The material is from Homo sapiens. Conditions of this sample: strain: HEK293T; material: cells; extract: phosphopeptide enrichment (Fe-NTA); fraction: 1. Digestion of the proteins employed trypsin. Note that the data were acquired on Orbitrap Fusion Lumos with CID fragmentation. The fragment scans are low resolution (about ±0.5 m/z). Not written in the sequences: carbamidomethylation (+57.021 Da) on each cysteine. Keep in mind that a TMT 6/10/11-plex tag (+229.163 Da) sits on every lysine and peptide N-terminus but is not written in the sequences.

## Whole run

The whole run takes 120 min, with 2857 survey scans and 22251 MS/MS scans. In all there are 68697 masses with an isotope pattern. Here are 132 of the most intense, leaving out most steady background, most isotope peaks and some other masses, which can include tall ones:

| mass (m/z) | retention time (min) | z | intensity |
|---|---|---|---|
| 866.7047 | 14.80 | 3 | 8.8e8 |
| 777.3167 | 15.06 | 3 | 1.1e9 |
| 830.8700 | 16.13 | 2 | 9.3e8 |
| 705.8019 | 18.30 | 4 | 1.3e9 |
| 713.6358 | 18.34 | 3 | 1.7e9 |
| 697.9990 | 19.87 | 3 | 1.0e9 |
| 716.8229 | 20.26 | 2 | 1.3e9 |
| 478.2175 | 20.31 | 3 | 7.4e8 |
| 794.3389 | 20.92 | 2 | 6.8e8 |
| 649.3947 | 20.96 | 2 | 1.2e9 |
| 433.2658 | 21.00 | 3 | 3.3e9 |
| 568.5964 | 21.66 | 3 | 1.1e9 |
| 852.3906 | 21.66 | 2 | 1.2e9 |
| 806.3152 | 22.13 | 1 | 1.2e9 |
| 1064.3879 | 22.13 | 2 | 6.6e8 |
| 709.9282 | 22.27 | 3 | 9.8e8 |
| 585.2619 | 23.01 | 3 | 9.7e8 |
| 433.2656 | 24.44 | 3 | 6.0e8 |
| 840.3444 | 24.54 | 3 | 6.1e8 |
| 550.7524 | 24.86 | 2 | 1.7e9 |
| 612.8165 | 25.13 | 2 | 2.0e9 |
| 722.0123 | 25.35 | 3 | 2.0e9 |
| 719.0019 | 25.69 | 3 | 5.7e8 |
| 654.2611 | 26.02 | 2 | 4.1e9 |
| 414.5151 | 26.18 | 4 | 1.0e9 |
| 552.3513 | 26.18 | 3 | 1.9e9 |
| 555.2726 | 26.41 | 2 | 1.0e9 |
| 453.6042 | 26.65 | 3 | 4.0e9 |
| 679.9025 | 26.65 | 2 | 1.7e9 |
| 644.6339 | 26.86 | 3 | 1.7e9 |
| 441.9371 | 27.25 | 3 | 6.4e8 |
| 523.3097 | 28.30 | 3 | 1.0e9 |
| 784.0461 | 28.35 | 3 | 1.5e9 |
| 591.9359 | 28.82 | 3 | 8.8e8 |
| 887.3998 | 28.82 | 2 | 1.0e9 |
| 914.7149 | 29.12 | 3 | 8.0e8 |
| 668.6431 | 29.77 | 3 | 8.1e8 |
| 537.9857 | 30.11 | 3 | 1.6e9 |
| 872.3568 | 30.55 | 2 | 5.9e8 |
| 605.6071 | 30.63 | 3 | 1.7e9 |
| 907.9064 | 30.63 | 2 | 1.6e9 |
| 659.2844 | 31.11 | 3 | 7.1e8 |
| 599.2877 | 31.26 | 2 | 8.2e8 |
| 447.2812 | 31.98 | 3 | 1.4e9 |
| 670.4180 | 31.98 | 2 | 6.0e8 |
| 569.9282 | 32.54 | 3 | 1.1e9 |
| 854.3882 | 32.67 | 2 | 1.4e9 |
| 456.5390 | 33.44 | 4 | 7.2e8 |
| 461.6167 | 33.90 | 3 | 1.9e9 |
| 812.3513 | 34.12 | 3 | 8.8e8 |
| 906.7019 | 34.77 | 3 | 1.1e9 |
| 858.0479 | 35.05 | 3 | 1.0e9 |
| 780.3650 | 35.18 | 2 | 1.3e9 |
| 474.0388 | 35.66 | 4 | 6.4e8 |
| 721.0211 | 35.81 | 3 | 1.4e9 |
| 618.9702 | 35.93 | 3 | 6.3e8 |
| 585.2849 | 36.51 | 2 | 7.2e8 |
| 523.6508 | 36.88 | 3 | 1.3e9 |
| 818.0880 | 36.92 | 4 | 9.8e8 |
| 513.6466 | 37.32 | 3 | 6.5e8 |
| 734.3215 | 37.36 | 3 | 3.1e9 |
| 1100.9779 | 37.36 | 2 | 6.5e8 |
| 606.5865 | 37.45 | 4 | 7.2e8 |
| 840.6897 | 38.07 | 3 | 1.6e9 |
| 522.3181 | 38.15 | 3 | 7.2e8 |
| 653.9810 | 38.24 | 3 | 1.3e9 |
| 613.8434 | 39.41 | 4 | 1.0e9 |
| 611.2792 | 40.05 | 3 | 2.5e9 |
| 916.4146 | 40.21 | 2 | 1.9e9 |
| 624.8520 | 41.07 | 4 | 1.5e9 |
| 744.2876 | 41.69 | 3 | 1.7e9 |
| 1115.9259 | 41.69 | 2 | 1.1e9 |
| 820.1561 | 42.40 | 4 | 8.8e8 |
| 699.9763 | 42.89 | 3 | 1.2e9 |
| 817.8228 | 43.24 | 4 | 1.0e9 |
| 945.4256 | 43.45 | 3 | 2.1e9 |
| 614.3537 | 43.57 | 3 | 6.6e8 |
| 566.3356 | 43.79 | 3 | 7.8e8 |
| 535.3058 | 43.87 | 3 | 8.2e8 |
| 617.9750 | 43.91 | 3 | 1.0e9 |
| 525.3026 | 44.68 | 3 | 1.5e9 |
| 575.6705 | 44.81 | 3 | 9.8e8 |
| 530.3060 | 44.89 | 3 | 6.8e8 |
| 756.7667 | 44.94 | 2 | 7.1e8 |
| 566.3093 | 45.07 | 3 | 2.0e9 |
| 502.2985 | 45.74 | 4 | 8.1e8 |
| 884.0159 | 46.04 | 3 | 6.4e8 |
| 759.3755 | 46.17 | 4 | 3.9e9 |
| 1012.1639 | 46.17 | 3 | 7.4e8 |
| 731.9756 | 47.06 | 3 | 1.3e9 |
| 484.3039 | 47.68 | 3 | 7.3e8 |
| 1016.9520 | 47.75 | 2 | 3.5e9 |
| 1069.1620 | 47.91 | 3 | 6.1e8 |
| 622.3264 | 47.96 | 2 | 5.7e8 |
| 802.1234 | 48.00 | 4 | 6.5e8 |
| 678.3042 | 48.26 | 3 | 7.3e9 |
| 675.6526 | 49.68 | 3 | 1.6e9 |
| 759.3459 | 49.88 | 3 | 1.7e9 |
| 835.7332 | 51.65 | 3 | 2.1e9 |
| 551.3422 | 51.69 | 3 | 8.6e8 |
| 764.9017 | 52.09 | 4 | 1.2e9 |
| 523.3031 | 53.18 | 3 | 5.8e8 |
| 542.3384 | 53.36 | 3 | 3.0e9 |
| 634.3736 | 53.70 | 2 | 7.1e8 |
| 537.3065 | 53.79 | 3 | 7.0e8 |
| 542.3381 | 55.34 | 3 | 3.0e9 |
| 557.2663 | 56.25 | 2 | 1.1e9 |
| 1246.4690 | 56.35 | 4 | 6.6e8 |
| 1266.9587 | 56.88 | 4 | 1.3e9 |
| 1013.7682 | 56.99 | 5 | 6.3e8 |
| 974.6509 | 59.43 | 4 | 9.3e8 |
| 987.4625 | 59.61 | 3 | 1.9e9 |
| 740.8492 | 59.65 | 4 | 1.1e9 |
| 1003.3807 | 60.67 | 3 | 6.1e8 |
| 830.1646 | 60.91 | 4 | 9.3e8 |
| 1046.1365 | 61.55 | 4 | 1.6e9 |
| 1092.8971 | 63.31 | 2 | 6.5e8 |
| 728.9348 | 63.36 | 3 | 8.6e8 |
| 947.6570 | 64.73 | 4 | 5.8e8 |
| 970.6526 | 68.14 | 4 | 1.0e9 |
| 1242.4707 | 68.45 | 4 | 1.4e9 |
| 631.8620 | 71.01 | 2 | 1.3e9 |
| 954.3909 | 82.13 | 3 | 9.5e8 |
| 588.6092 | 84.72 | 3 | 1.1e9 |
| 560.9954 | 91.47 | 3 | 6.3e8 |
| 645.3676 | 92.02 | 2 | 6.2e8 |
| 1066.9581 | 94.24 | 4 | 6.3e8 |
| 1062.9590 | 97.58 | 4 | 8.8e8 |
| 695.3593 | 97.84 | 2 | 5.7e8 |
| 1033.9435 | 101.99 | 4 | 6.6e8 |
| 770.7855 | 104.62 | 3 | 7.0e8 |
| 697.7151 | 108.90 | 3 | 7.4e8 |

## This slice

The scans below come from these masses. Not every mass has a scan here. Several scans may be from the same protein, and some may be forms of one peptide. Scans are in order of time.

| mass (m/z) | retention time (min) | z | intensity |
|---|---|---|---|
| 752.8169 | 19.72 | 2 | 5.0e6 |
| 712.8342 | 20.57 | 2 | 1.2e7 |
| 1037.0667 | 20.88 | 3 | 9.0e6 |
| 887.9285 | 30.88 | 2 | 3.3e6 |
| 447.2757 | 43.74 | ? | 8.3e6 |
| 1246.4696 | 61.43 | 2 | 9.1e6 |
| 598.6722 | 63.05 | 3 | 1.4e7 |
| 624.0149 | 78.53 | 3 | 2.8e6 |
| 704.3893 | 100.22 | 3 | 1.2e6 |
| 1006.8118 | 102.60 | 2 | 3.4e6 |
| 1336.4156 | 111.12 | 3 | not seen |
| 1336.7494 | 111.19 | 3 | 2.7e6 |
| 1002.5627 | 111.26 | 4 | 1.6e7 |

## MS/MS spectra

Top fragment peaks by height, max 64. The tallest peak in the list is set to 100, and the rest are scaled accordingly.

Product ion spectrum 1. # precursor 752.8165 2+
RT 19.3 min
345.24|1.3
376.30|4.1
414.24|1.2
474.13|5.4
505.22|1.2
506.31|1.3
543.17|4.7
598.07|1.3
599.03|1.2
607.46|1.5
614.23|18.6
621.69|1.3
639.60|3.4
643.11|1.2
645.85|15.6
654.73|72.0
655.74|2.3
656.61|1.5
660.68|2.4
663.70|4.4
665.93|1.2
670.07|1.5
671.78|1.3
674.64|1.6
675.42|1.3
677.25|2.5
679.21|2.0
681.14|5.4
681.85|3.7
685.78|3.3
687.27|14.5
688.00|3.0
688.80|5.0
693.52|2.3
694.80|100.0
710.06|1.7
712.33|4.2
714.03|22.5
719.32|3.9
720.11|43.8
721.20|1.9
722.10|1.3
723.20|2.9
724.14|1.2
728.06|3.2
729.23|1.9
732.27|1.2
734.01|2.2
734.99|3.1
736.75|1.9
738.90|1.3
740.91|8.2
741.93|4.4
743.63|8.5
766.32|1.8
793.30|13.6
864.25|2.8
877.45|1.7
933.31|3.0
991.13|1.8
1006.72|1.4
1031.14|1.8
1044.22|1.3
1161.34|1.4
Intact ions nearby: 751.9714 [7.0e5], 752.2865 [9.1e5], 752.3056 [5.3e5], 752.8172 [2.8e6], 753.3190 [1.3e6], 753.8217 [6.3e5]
Explained peaks:
* 793.30 = y7+
* 864.25 = y8+
* 474.13 = b2+
* 712.33 = b4+
* 414.24 = y4-H3PO4+
* 933.31 = y9-H3PO4+
* 543.17 = b3-H3PO4+
* 614.23 = b4-H3PO4+
* 743.63 = prec-H2O++
Hits: {"EDS(ph)APPSS(ph)VAR": 0.65, "EDS(ph)APPS(ph)SVAR": 0.25}
From: GTP-binding protein 4 (GTPBP4, Q9BZE4)

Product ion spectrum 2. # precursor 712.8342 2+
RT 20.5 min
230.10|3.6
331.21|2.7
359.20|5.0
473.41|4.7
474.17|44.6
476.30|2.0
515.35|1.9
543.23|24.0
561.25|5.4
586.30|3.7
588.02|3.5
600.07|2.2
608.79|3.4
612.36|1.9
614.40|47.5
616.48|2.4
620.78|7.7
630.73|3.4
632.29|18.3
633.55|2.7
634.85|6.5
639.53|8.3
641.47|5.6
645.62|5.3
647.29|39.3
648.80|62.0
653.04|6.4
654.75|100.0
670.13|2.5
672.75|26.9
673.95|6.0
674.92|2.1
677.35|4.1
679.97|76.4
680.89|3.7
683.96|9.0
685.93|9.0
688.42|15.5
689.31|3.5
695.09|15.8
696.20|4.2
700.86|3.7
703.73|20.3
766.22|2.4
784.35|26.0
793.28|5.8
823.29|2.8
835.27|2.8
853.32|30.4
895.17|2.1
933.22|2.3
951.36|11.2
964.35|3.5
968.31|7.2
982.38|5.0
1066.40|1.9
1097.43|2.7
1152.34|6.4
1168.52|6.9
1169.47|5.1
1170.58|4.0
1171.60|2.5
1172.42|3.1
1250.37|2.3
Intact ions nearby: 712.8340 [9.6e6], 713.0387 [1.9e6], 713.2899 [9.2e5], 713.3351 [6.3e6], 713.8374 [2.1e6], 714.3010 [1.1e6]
Explained peaks:
* 793.28 = y7+
* 951.36 = y9+
* 476.30 = y9++
* 1066.40 = y10+
* 359.20 = b1+
* 474.17 = b2+
* 561.25 = b3+
* 632.29 = b4+
* 1250.37 = b10+
* 695.09 = y7-H3PO4+
* 766.22 = y8-H3PO4+
* 853.32 = y9-H3PO4+
* 968.31 = y10-H3PO4+
* 543.23 = b3-H2O+
* 614.40 = b4-H2O+
* 982.38 = b8-H3PO4+
* 1152.34 = b10-H3PO4+
* 331.21 = a1+
* 703.73 = prec-H2O++
Hits: {"EDSAPPSS(ph)VAR": 0.65, "EDSAPPS(ph)SVAR": 0.30}
From: GTP-binding protein 4 (GTPBP4, Q9BZE4)

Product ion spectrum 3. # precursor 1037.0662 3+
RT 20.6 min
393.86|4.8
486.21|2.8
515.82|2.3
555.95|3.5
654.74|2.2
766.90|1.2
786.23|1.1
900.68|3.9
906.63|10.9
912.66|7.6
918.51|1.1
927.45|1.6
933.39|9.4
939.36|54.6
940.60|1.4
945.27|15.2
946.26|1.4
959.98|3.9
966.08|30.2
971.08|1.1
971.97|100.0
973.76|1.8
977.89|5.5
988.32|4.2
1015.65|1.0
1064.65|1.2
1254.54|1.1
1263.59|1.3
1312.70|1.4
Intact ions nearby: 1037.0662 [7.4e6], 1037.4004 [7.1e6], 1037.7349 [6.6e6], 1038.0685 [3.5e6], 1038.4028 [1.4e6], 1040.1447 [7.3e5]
Explained peaks:
* 393.86 = y7++
* 515.82 = y9++
* 555.95 = b8++
* 945.27 = b22+++
* 906.63 = b6-H2O+
* 654.74 = b10-H3PO4++
* 933.39 = b14-H3PO4++
* 912.66 = b22-H3PO4+++
* 939.36 = b22-H2O+++
Hits: {"RQPQGQGES(ph)EGS(ph)S(ph)S(ph)DEDGSRPLTR": 0.55, "RQPQGQGES(ph)EGS(ph)S(ph)SDEDGS(ph)RPLTR": 0.05, "RQPQGQGES(ph)EGS(ph)SS(ph)DEDGS(ph)RPLTR": 0.05}
From: Helicase SRCAP (SRCAP, Q6ZRS2), if the peptide is right

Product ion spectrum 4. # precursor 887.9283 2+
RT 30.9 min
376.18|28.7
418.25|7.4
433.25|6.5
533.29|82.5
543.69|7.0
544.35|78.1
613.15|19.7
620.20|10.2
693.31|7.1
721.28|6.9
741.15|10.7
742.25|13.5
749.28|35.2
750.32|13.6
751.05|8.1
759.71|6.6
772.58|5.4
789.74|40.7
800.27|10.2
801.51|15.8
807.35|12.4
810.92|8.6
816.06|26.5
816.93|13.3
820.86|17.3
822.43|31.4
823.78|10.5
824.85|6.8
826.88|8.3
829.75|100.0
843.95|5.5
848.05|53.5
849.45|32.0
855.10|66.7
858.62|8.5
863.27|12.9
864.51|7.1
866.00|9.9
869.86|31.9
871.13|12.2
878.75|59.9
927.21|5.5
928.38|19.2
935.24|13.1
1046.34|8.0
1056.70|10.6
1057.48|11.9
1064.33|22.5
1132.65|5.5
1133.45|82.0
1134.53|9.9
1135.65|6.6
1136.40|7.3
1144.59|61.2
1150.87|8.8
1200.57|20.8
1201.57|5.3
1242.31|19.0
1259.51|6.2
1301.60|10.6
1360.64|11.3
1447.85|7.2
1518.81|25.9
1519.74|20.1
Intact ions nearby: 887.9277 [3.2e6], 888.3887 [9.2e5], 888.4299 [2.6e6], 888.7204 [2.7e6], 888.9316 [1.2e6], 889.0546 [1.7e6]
Explained peaks: -
Hits: no peptide assigned

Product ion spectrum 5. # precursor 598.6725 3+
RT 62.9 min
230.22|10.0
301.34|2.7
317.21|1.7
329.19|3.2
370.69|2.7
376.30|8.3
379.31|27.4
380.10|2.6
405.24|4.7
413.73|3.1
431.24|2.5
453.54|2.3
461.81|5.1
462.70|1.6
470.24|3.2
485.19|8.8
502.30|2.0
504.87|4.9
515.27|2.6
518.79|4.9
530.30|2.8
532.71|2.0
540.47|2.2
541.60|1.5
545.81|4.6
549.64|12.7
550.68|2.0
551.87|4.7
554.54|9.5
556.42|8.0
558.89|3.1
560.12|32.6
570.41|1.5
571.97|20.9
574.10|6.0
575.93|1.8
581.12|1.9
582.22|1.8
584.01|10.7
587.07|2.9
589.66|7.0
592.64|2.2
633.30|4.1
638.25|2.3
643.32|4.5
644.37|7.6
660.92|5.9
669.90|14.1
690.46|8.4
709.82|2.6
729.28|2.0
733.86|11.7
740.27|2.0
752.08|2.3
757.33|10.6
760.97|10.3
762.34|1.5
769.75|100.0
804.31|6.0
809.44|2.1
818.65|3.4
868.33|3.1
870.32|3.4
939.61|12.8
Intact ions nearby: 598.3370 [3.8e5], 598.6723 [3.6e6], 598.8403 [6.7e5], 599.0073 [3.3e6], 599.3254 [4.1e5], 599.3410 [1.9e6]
Explained peaks:
* 376.30 = y1+
* 317.21 = b1+
* 431.24 = b2+
* 530.30 = b3+
* 644.37 = b5+
* 413.73 = y5-H3PO4++
* 584.01 = y9-H3PO4++
* 690.46 = y11-H3PO4++
* 660.92 = b11-H3PO4++
* 502.30 = a3+
* 379.31 = b6++ or y4++
* 757.33 = b6+ or y4+
* 939.61 = y6-H3PO4+ or b8-H3PO4+
Hits: {"SNVGGLLS(ph)PQRK": 0.99}
From: Protein phosphatase EYA3 (EYA3, Q99504)

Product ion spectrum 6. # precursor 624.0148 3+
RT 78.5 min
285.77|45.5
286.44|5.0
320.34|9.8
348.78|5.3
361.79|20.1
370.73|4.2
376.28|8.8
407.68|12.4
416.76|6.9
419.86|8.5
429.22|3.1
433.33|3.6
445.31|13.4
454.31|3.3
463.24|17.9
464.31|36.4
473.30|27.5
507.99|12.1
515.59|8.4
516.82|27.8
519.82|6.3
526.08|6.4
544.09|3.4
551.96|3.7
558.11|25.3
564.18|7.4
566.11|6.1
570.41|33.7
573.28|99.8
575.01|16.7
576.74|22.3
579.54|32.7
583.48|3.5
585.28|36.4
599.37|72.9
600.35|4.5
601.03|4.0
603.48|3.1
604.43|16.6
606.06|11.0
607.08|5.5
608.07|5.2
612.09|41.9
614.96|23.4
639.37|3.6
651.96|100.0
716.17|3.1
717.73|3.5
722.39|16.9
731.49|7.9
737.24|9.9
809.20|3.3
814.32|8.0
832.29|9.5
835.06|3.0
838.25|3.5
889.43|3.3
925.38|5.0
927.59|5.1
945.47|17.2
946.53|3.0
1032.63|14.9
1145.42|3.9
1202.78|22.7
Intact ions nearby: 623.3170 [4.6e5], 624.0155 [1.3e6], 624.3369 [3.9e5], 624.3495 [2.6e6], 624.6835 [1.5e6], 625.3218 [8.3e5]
Explained peaks:
* 376.28 = y1+
* 473.30 = y2+
* 570.41 = y3+
* 285.77 = y3++
* 737.24 = y4+
* 838.25 = y5+
* 419.86 = y5++
* 925.38 = y6+
* 463.24 = y6++
* 519.82 = y7++
* 731.49 = b5+
* 832.29 = b6+
* 416.76 = b6++
* 945.47 = b7+
* 1032.63 = b8+
* 516.82 = b8++
* 639.37 = y4-H3PO4+
* 320.34 = y4-H3PO4++
* 370.73 = y5-H3PO4++
* 407.68 = b6-H2O++
* 927.59 = b7-H2O+
* 464.31 = b7-H2O++
* 507.99 = b8-H2O++
* 1202.78 = b10-H3PO4+
* 604.43 = a4+
* 946.53 = b7+ isotope
Hits: {"TVTTVTISTS(ph)PPK": 0.95}
From: Helicase SRCAP (SRCAP, Q6ZRS2)

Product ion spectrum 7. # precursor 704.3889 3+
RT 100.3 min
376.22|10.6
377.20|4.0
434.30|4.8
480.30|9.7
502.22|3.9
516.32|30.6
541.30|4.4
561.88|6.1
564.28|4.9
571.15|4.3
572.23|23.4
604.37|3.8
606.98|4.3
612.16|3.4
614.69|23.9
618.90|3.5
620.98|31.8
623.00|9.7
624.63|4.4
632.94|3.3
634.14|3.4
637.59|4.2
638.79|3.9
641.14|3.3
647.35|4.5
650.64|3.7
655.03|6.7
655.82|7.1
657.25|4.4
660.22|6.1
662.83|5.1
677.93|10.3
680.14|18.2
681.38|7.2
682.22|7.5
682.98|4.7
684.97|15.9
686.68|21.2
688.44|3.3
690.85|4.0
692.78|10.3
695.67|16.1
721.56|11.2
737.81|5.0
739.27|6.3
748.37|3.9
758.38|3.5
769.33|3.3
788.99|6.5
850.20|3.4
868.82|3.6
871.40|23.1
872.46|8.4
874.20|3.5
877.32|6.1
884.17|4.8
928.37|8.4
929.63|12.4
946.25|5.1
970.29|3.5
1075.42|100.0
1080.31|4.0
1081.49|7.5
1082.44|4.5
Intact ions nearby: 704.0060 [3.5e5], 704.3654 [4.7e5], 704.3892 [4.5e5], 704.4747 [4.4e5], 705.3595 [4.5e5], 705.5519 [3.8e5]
Explained peaks:
* 376.22 = y1+
* 739.27 = y4+
* 620.98 = y8++
* 657.25 = b4+
* 758.38 = b5+
* 871.40 = b6+
* 1081.49 = b8+
* 623.00 = b9++
* 686.68 = b10++
* 769.33 = y5-H3PO4+
* 721.56 = b11-H3PO4++
* 516.32 = a3+
* 572.23 = y3+ or y7++
* 872.46 = b6+ isotope
* 1082.44 = b8+ isotope
Hits: {"EQGLTLPLYQS(ph)PVK": 0.99}
From: Breast cancer type 2 susceptibility protein (BRCA2, P51587)

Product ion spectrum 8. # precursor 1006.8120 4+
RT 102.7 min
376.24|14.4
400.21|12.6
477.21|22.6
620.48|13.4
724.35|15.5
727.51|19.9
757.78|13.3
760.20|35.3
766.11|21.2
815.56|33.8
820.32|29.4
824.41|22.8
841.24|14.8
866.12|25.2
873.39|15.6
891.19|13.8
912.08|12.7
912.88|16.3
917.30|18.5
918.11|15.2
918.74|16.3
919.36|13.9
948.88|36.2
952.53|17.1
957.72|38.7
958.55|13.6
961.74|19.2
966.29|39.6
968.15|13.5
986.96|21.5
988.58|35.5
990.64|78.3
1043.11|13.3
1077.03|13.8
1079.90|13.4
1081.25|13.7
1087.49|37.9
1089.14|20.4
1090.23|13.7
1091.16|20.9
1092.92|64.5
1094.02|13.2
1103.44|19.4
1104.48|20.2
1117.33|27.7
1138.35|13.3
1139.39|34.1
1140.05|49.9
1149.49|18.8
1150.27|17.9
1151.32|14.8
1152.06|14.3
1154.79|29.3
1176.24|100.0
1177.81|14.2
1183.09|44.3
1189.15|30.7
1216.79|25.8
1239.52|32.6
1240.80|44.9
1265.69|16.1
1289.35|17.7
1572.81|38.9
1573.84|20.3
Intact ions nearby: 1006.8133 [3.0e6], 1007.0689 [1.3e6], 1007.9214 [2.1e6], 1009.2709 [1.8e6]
Explained peaks:
* 376.24 = y1+
* 477.21 = y2+
* 820.32 = y5+
* 1087.49 = y15++
* 1138.35 = y16++
* 1189.15 = y17++
* 1176.24 = y26+++
* 952.53 = b4+
* 724.35 = b9++
* 824.41 = b11++
* 1140.05 = b15++
* 1183.09 = b26+++
* 1216.79 = b27+++
* 1043.11 = y14-H2O++
* 400.21 = b2-H3PO4+
* 912.08 = b14-H3PO4++
* 1139.39 = b16-H3PO4++
* 760.20 = b15+++ or b16-H3PO4+++
Hits: {"TS(ph)PKPAVVETVTTAKPQQIQALM(ox)DEVTK with an M+1 precursor": 0.70}
From: Methionine--tRNA ligase, cytoplasmic (MARS1, P56192), if the peptide is right

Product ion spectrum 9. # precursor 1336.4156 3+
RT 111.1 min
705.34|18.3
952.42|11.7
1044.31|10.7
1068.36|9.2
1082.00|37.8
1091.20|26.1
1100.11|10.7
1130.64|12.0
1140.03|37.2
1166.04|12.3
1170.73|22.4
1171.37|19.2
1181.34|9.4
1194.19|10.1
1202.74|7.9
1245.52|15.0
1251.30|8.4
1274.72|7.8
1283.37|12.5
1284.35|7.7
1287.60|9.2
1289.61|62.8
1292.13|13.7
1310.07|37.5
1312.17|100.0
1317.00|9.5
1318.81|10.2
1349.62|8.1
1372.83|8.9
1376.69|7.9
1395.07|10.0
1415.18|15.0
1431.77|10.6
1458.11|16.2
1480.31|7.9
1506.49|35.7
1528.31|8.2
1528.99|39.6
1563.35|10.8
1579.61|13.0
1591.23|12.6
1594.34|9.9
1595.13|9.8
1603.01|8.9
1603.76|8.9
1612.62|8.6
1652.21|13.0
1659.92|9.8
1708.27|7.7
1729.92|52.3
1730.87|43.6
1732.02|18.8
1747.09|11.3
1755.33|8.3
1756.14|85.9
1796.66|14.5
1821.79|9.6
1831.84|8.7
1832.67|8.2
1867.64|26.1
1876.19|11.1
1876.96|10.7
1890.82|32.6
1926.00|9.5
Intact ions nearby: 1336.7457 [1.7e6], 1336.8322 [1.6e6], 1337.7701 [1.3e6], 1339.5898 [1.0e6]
Explained peaks:
* 705.34 = y4+
* 1376.69 = y10+
* 1729.92 = y13+
* 1044.31 = y14++
* 1395.07 = y21++
* 1528.31 = y24++
* 1755.33 = y26++
* 1318.81 = b8+
* 1140.03 = b15++
* 1372.83 = b19++
* 1594.34 = b23++
* 1652.21 = b24++
* 1202.74 = b7-NH3+
* 1603.01 = b24-H3PO4++
* 1708.27 = b25-NH3++
* 1130.64 = y16++ or b15-H2O++
* 1730.87 = y13+ isotope
Hits: {"TS(ph)PKPAVVETVTTAKPQQIQALMDEVTK": 0.90}
From: Methionine--tRNA ligase, cytoplasmic (MARS1, P56192)

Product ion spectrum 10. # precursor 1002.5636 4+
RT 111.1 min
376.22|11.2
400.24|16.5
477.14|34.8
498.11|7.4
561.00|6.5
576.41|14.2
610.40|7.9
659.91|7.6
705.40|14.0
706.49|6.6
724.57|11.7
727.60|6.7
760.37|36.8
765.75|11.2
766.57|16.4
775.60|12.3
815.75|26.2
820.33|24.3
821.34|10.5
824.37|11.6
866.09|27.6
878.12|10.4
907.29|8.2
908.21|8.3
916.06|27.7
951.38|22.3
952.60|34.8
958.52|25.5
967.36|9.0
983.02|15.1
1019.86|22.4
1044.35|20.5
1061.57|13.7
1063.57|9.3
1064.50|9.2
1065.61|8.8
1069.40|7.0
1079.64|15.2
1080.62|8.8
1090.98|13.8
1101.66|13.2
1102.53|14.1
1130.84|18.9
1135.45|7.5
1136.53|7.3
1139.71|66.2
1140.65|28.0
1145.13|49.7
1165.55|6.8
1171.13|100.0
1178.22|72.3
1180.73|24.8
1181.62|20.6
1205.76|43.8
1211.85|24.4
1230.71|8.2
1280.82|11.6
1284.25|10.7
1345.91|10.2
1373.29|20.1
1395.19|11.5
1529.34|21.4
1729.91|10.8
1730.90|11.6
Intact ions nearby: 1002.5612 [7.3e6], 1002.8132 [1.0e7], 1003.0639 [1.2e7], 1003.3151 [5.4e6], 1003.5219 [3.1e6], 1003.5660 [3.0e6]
Same neutral mass as scan 9, in a different charge state and at about the same time. Recurring here: that scan's b15++, y4+, y13+, y14++ and y21++.
Explained peaks:
* 376.22 = y1+
* 477.14 = y2+
* 576.41 = y3+
* 705.40 = y4+
* 820.33 = y5+
* 951.38 = y6+
* 1135.45 = y8+
* 1729.91 = y13+
* 1044.35 = y14++
* 1079.64 = y15++
* 1180.73 = y17++
* 1280.82 = y19++
* 1395.19 = y21++
* 1171.13 = y26+++
* 498.11 = b2+
* 610.40 = b7++
* 659.91 = b8++
* 724.57 = b9++
* 824.37 = b11++
* 1139.71 = b15++
* 760.37 = b15+++
* 878.12 = b18+++
* 1529.34 = b22++
* 1101.66 = b24+++
* 400.24 = b2-H3PO4+
* 1102.53 = b6-H2O+
* 775.60 = b11-H3PO4++
* 1090.98 = b15-H3PO4++
* 727.60 = b15-H3PO4+++
* 706.49 = y4+ isotope
* 821.34 = y5+ isotope
Hits: {"TS(ph)PKPAVVETVTTAKPQQIQALMDEVTK": 0.90, "T(ph)SPKPAVVETVTTAKPQQIQALMDEVTK": 0.10}
From: Methionine--tRNA ligase, cytoplasmic (MARS1, P56192)

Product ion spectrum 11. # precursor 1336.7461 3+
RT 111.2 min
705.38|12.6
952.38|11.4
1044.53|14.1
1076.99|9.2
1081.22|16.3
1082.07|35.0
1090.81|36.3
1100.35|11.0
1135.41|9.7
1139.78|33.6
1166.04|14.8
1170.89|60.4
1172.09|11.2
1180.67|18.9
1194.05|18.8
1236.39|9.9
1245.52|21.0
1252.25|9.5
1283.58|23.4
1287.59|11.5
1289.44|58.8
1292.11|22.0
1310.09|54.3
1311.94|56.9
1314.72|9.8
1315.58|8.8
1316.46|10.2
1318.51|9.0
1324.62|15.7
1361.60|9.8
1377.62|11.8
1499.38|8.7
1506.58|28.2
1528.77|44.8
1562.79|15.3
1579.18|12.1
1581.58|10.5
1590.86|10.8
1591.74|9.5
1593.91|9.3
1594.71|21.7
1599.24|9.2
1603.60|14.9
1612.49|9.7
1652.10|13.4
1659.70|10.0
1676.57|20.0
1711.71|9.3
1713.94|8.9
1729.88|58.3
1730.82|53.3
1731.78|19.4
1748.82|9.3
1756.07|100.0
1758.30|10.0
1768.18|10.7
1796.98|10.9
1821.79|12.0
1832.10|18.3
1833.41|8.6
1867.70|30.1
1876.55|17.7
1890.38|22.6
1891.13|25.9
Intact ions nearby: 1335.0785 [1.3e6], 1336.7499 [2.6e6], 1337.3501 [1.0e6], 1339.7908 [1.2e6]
Explained peaks:
* 705.38 = y4+
* 1135.41 = y8+
* 1729.88 = y13+
* 1044.53 = y14++
* 1180.67 = y17++
* 1170.89 = y26+++
* 1748.82 = b12+
* 1139.78 = b15++
* 1252.25 = b17++
* 1316.46 = b18++
* 1594.71 = b23++
* 1652.10 = b24++
* 1832.10 = b13-H2O+
* 1090.81 = b15-H3PO4++
* 1528.77 = b22++ or y24++
* 1730.82 = y13+ isotope
Hits: {"TS(ph)PKPAVVETVTTAKPQQIQALMDEVTK with an M+1 precursor": 0.70, "TSPKPAVVET(ph)VTTAKPQQIQALMDEVTK with an M+1 precursor": 0.10}
From: Methionine--tRNA ligase, cytoplasmic (MARS1, P56192), if the peptide is right

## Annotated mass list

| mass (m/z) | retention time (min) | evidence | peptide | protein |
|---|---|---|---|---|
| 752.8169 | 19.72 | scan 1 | EDS(ph)APPSS(ph)VAR (site uncertain) | GTPBP4 |
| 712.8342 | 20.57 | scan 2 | EDSAPPSS(ph)VAR (site uncertain) | GTPBP4 |
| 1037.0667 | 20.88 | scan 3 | RQPQGQGES(ph)EGS(ph)S(ph)S(ph)DEDGSRPLTR (uncertain) | SRCAP, if the peptide is right |
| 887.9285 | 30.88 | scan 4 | unlabelled | - |
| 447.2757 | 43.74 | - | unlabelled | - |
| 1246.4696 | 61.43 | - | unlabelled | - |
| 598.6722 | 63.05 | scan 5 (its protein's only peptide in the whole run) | SNVGGLLS(ph)PQRK | EYA3 (rests on one peptide) |
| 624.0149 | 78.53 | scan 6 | TVTTVTISTS(ph)PPK | SRCAP |
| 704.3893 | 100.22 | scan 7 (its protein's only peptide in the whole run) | EQGLTLPLYQS(ph)PVK | BRCA2 (rests on one peptide) |
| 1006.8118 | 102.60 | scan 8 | TS(ph)PKPAVVETVTTAKPQQIQALM(ox)DEVTK with an M+1 precursor (uncertain) | MARS1, if the peptide is right |
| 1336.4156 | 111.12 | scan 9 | TS(ph)PKPAVVETVTTAKPQQIQALMDEVTK | MARS1 |
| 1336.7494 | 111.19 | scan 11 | TS(ph)PKPAVVETVTTAKPQQIQALMDEVTK with an M+1 precursor (uncertain) | MARS1, if the peptide is right |
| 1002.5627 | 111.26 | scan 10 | TS(ph)PKPAVVETVTTAKPQQIQALMDEVTK (site uncertain) | MARS1 |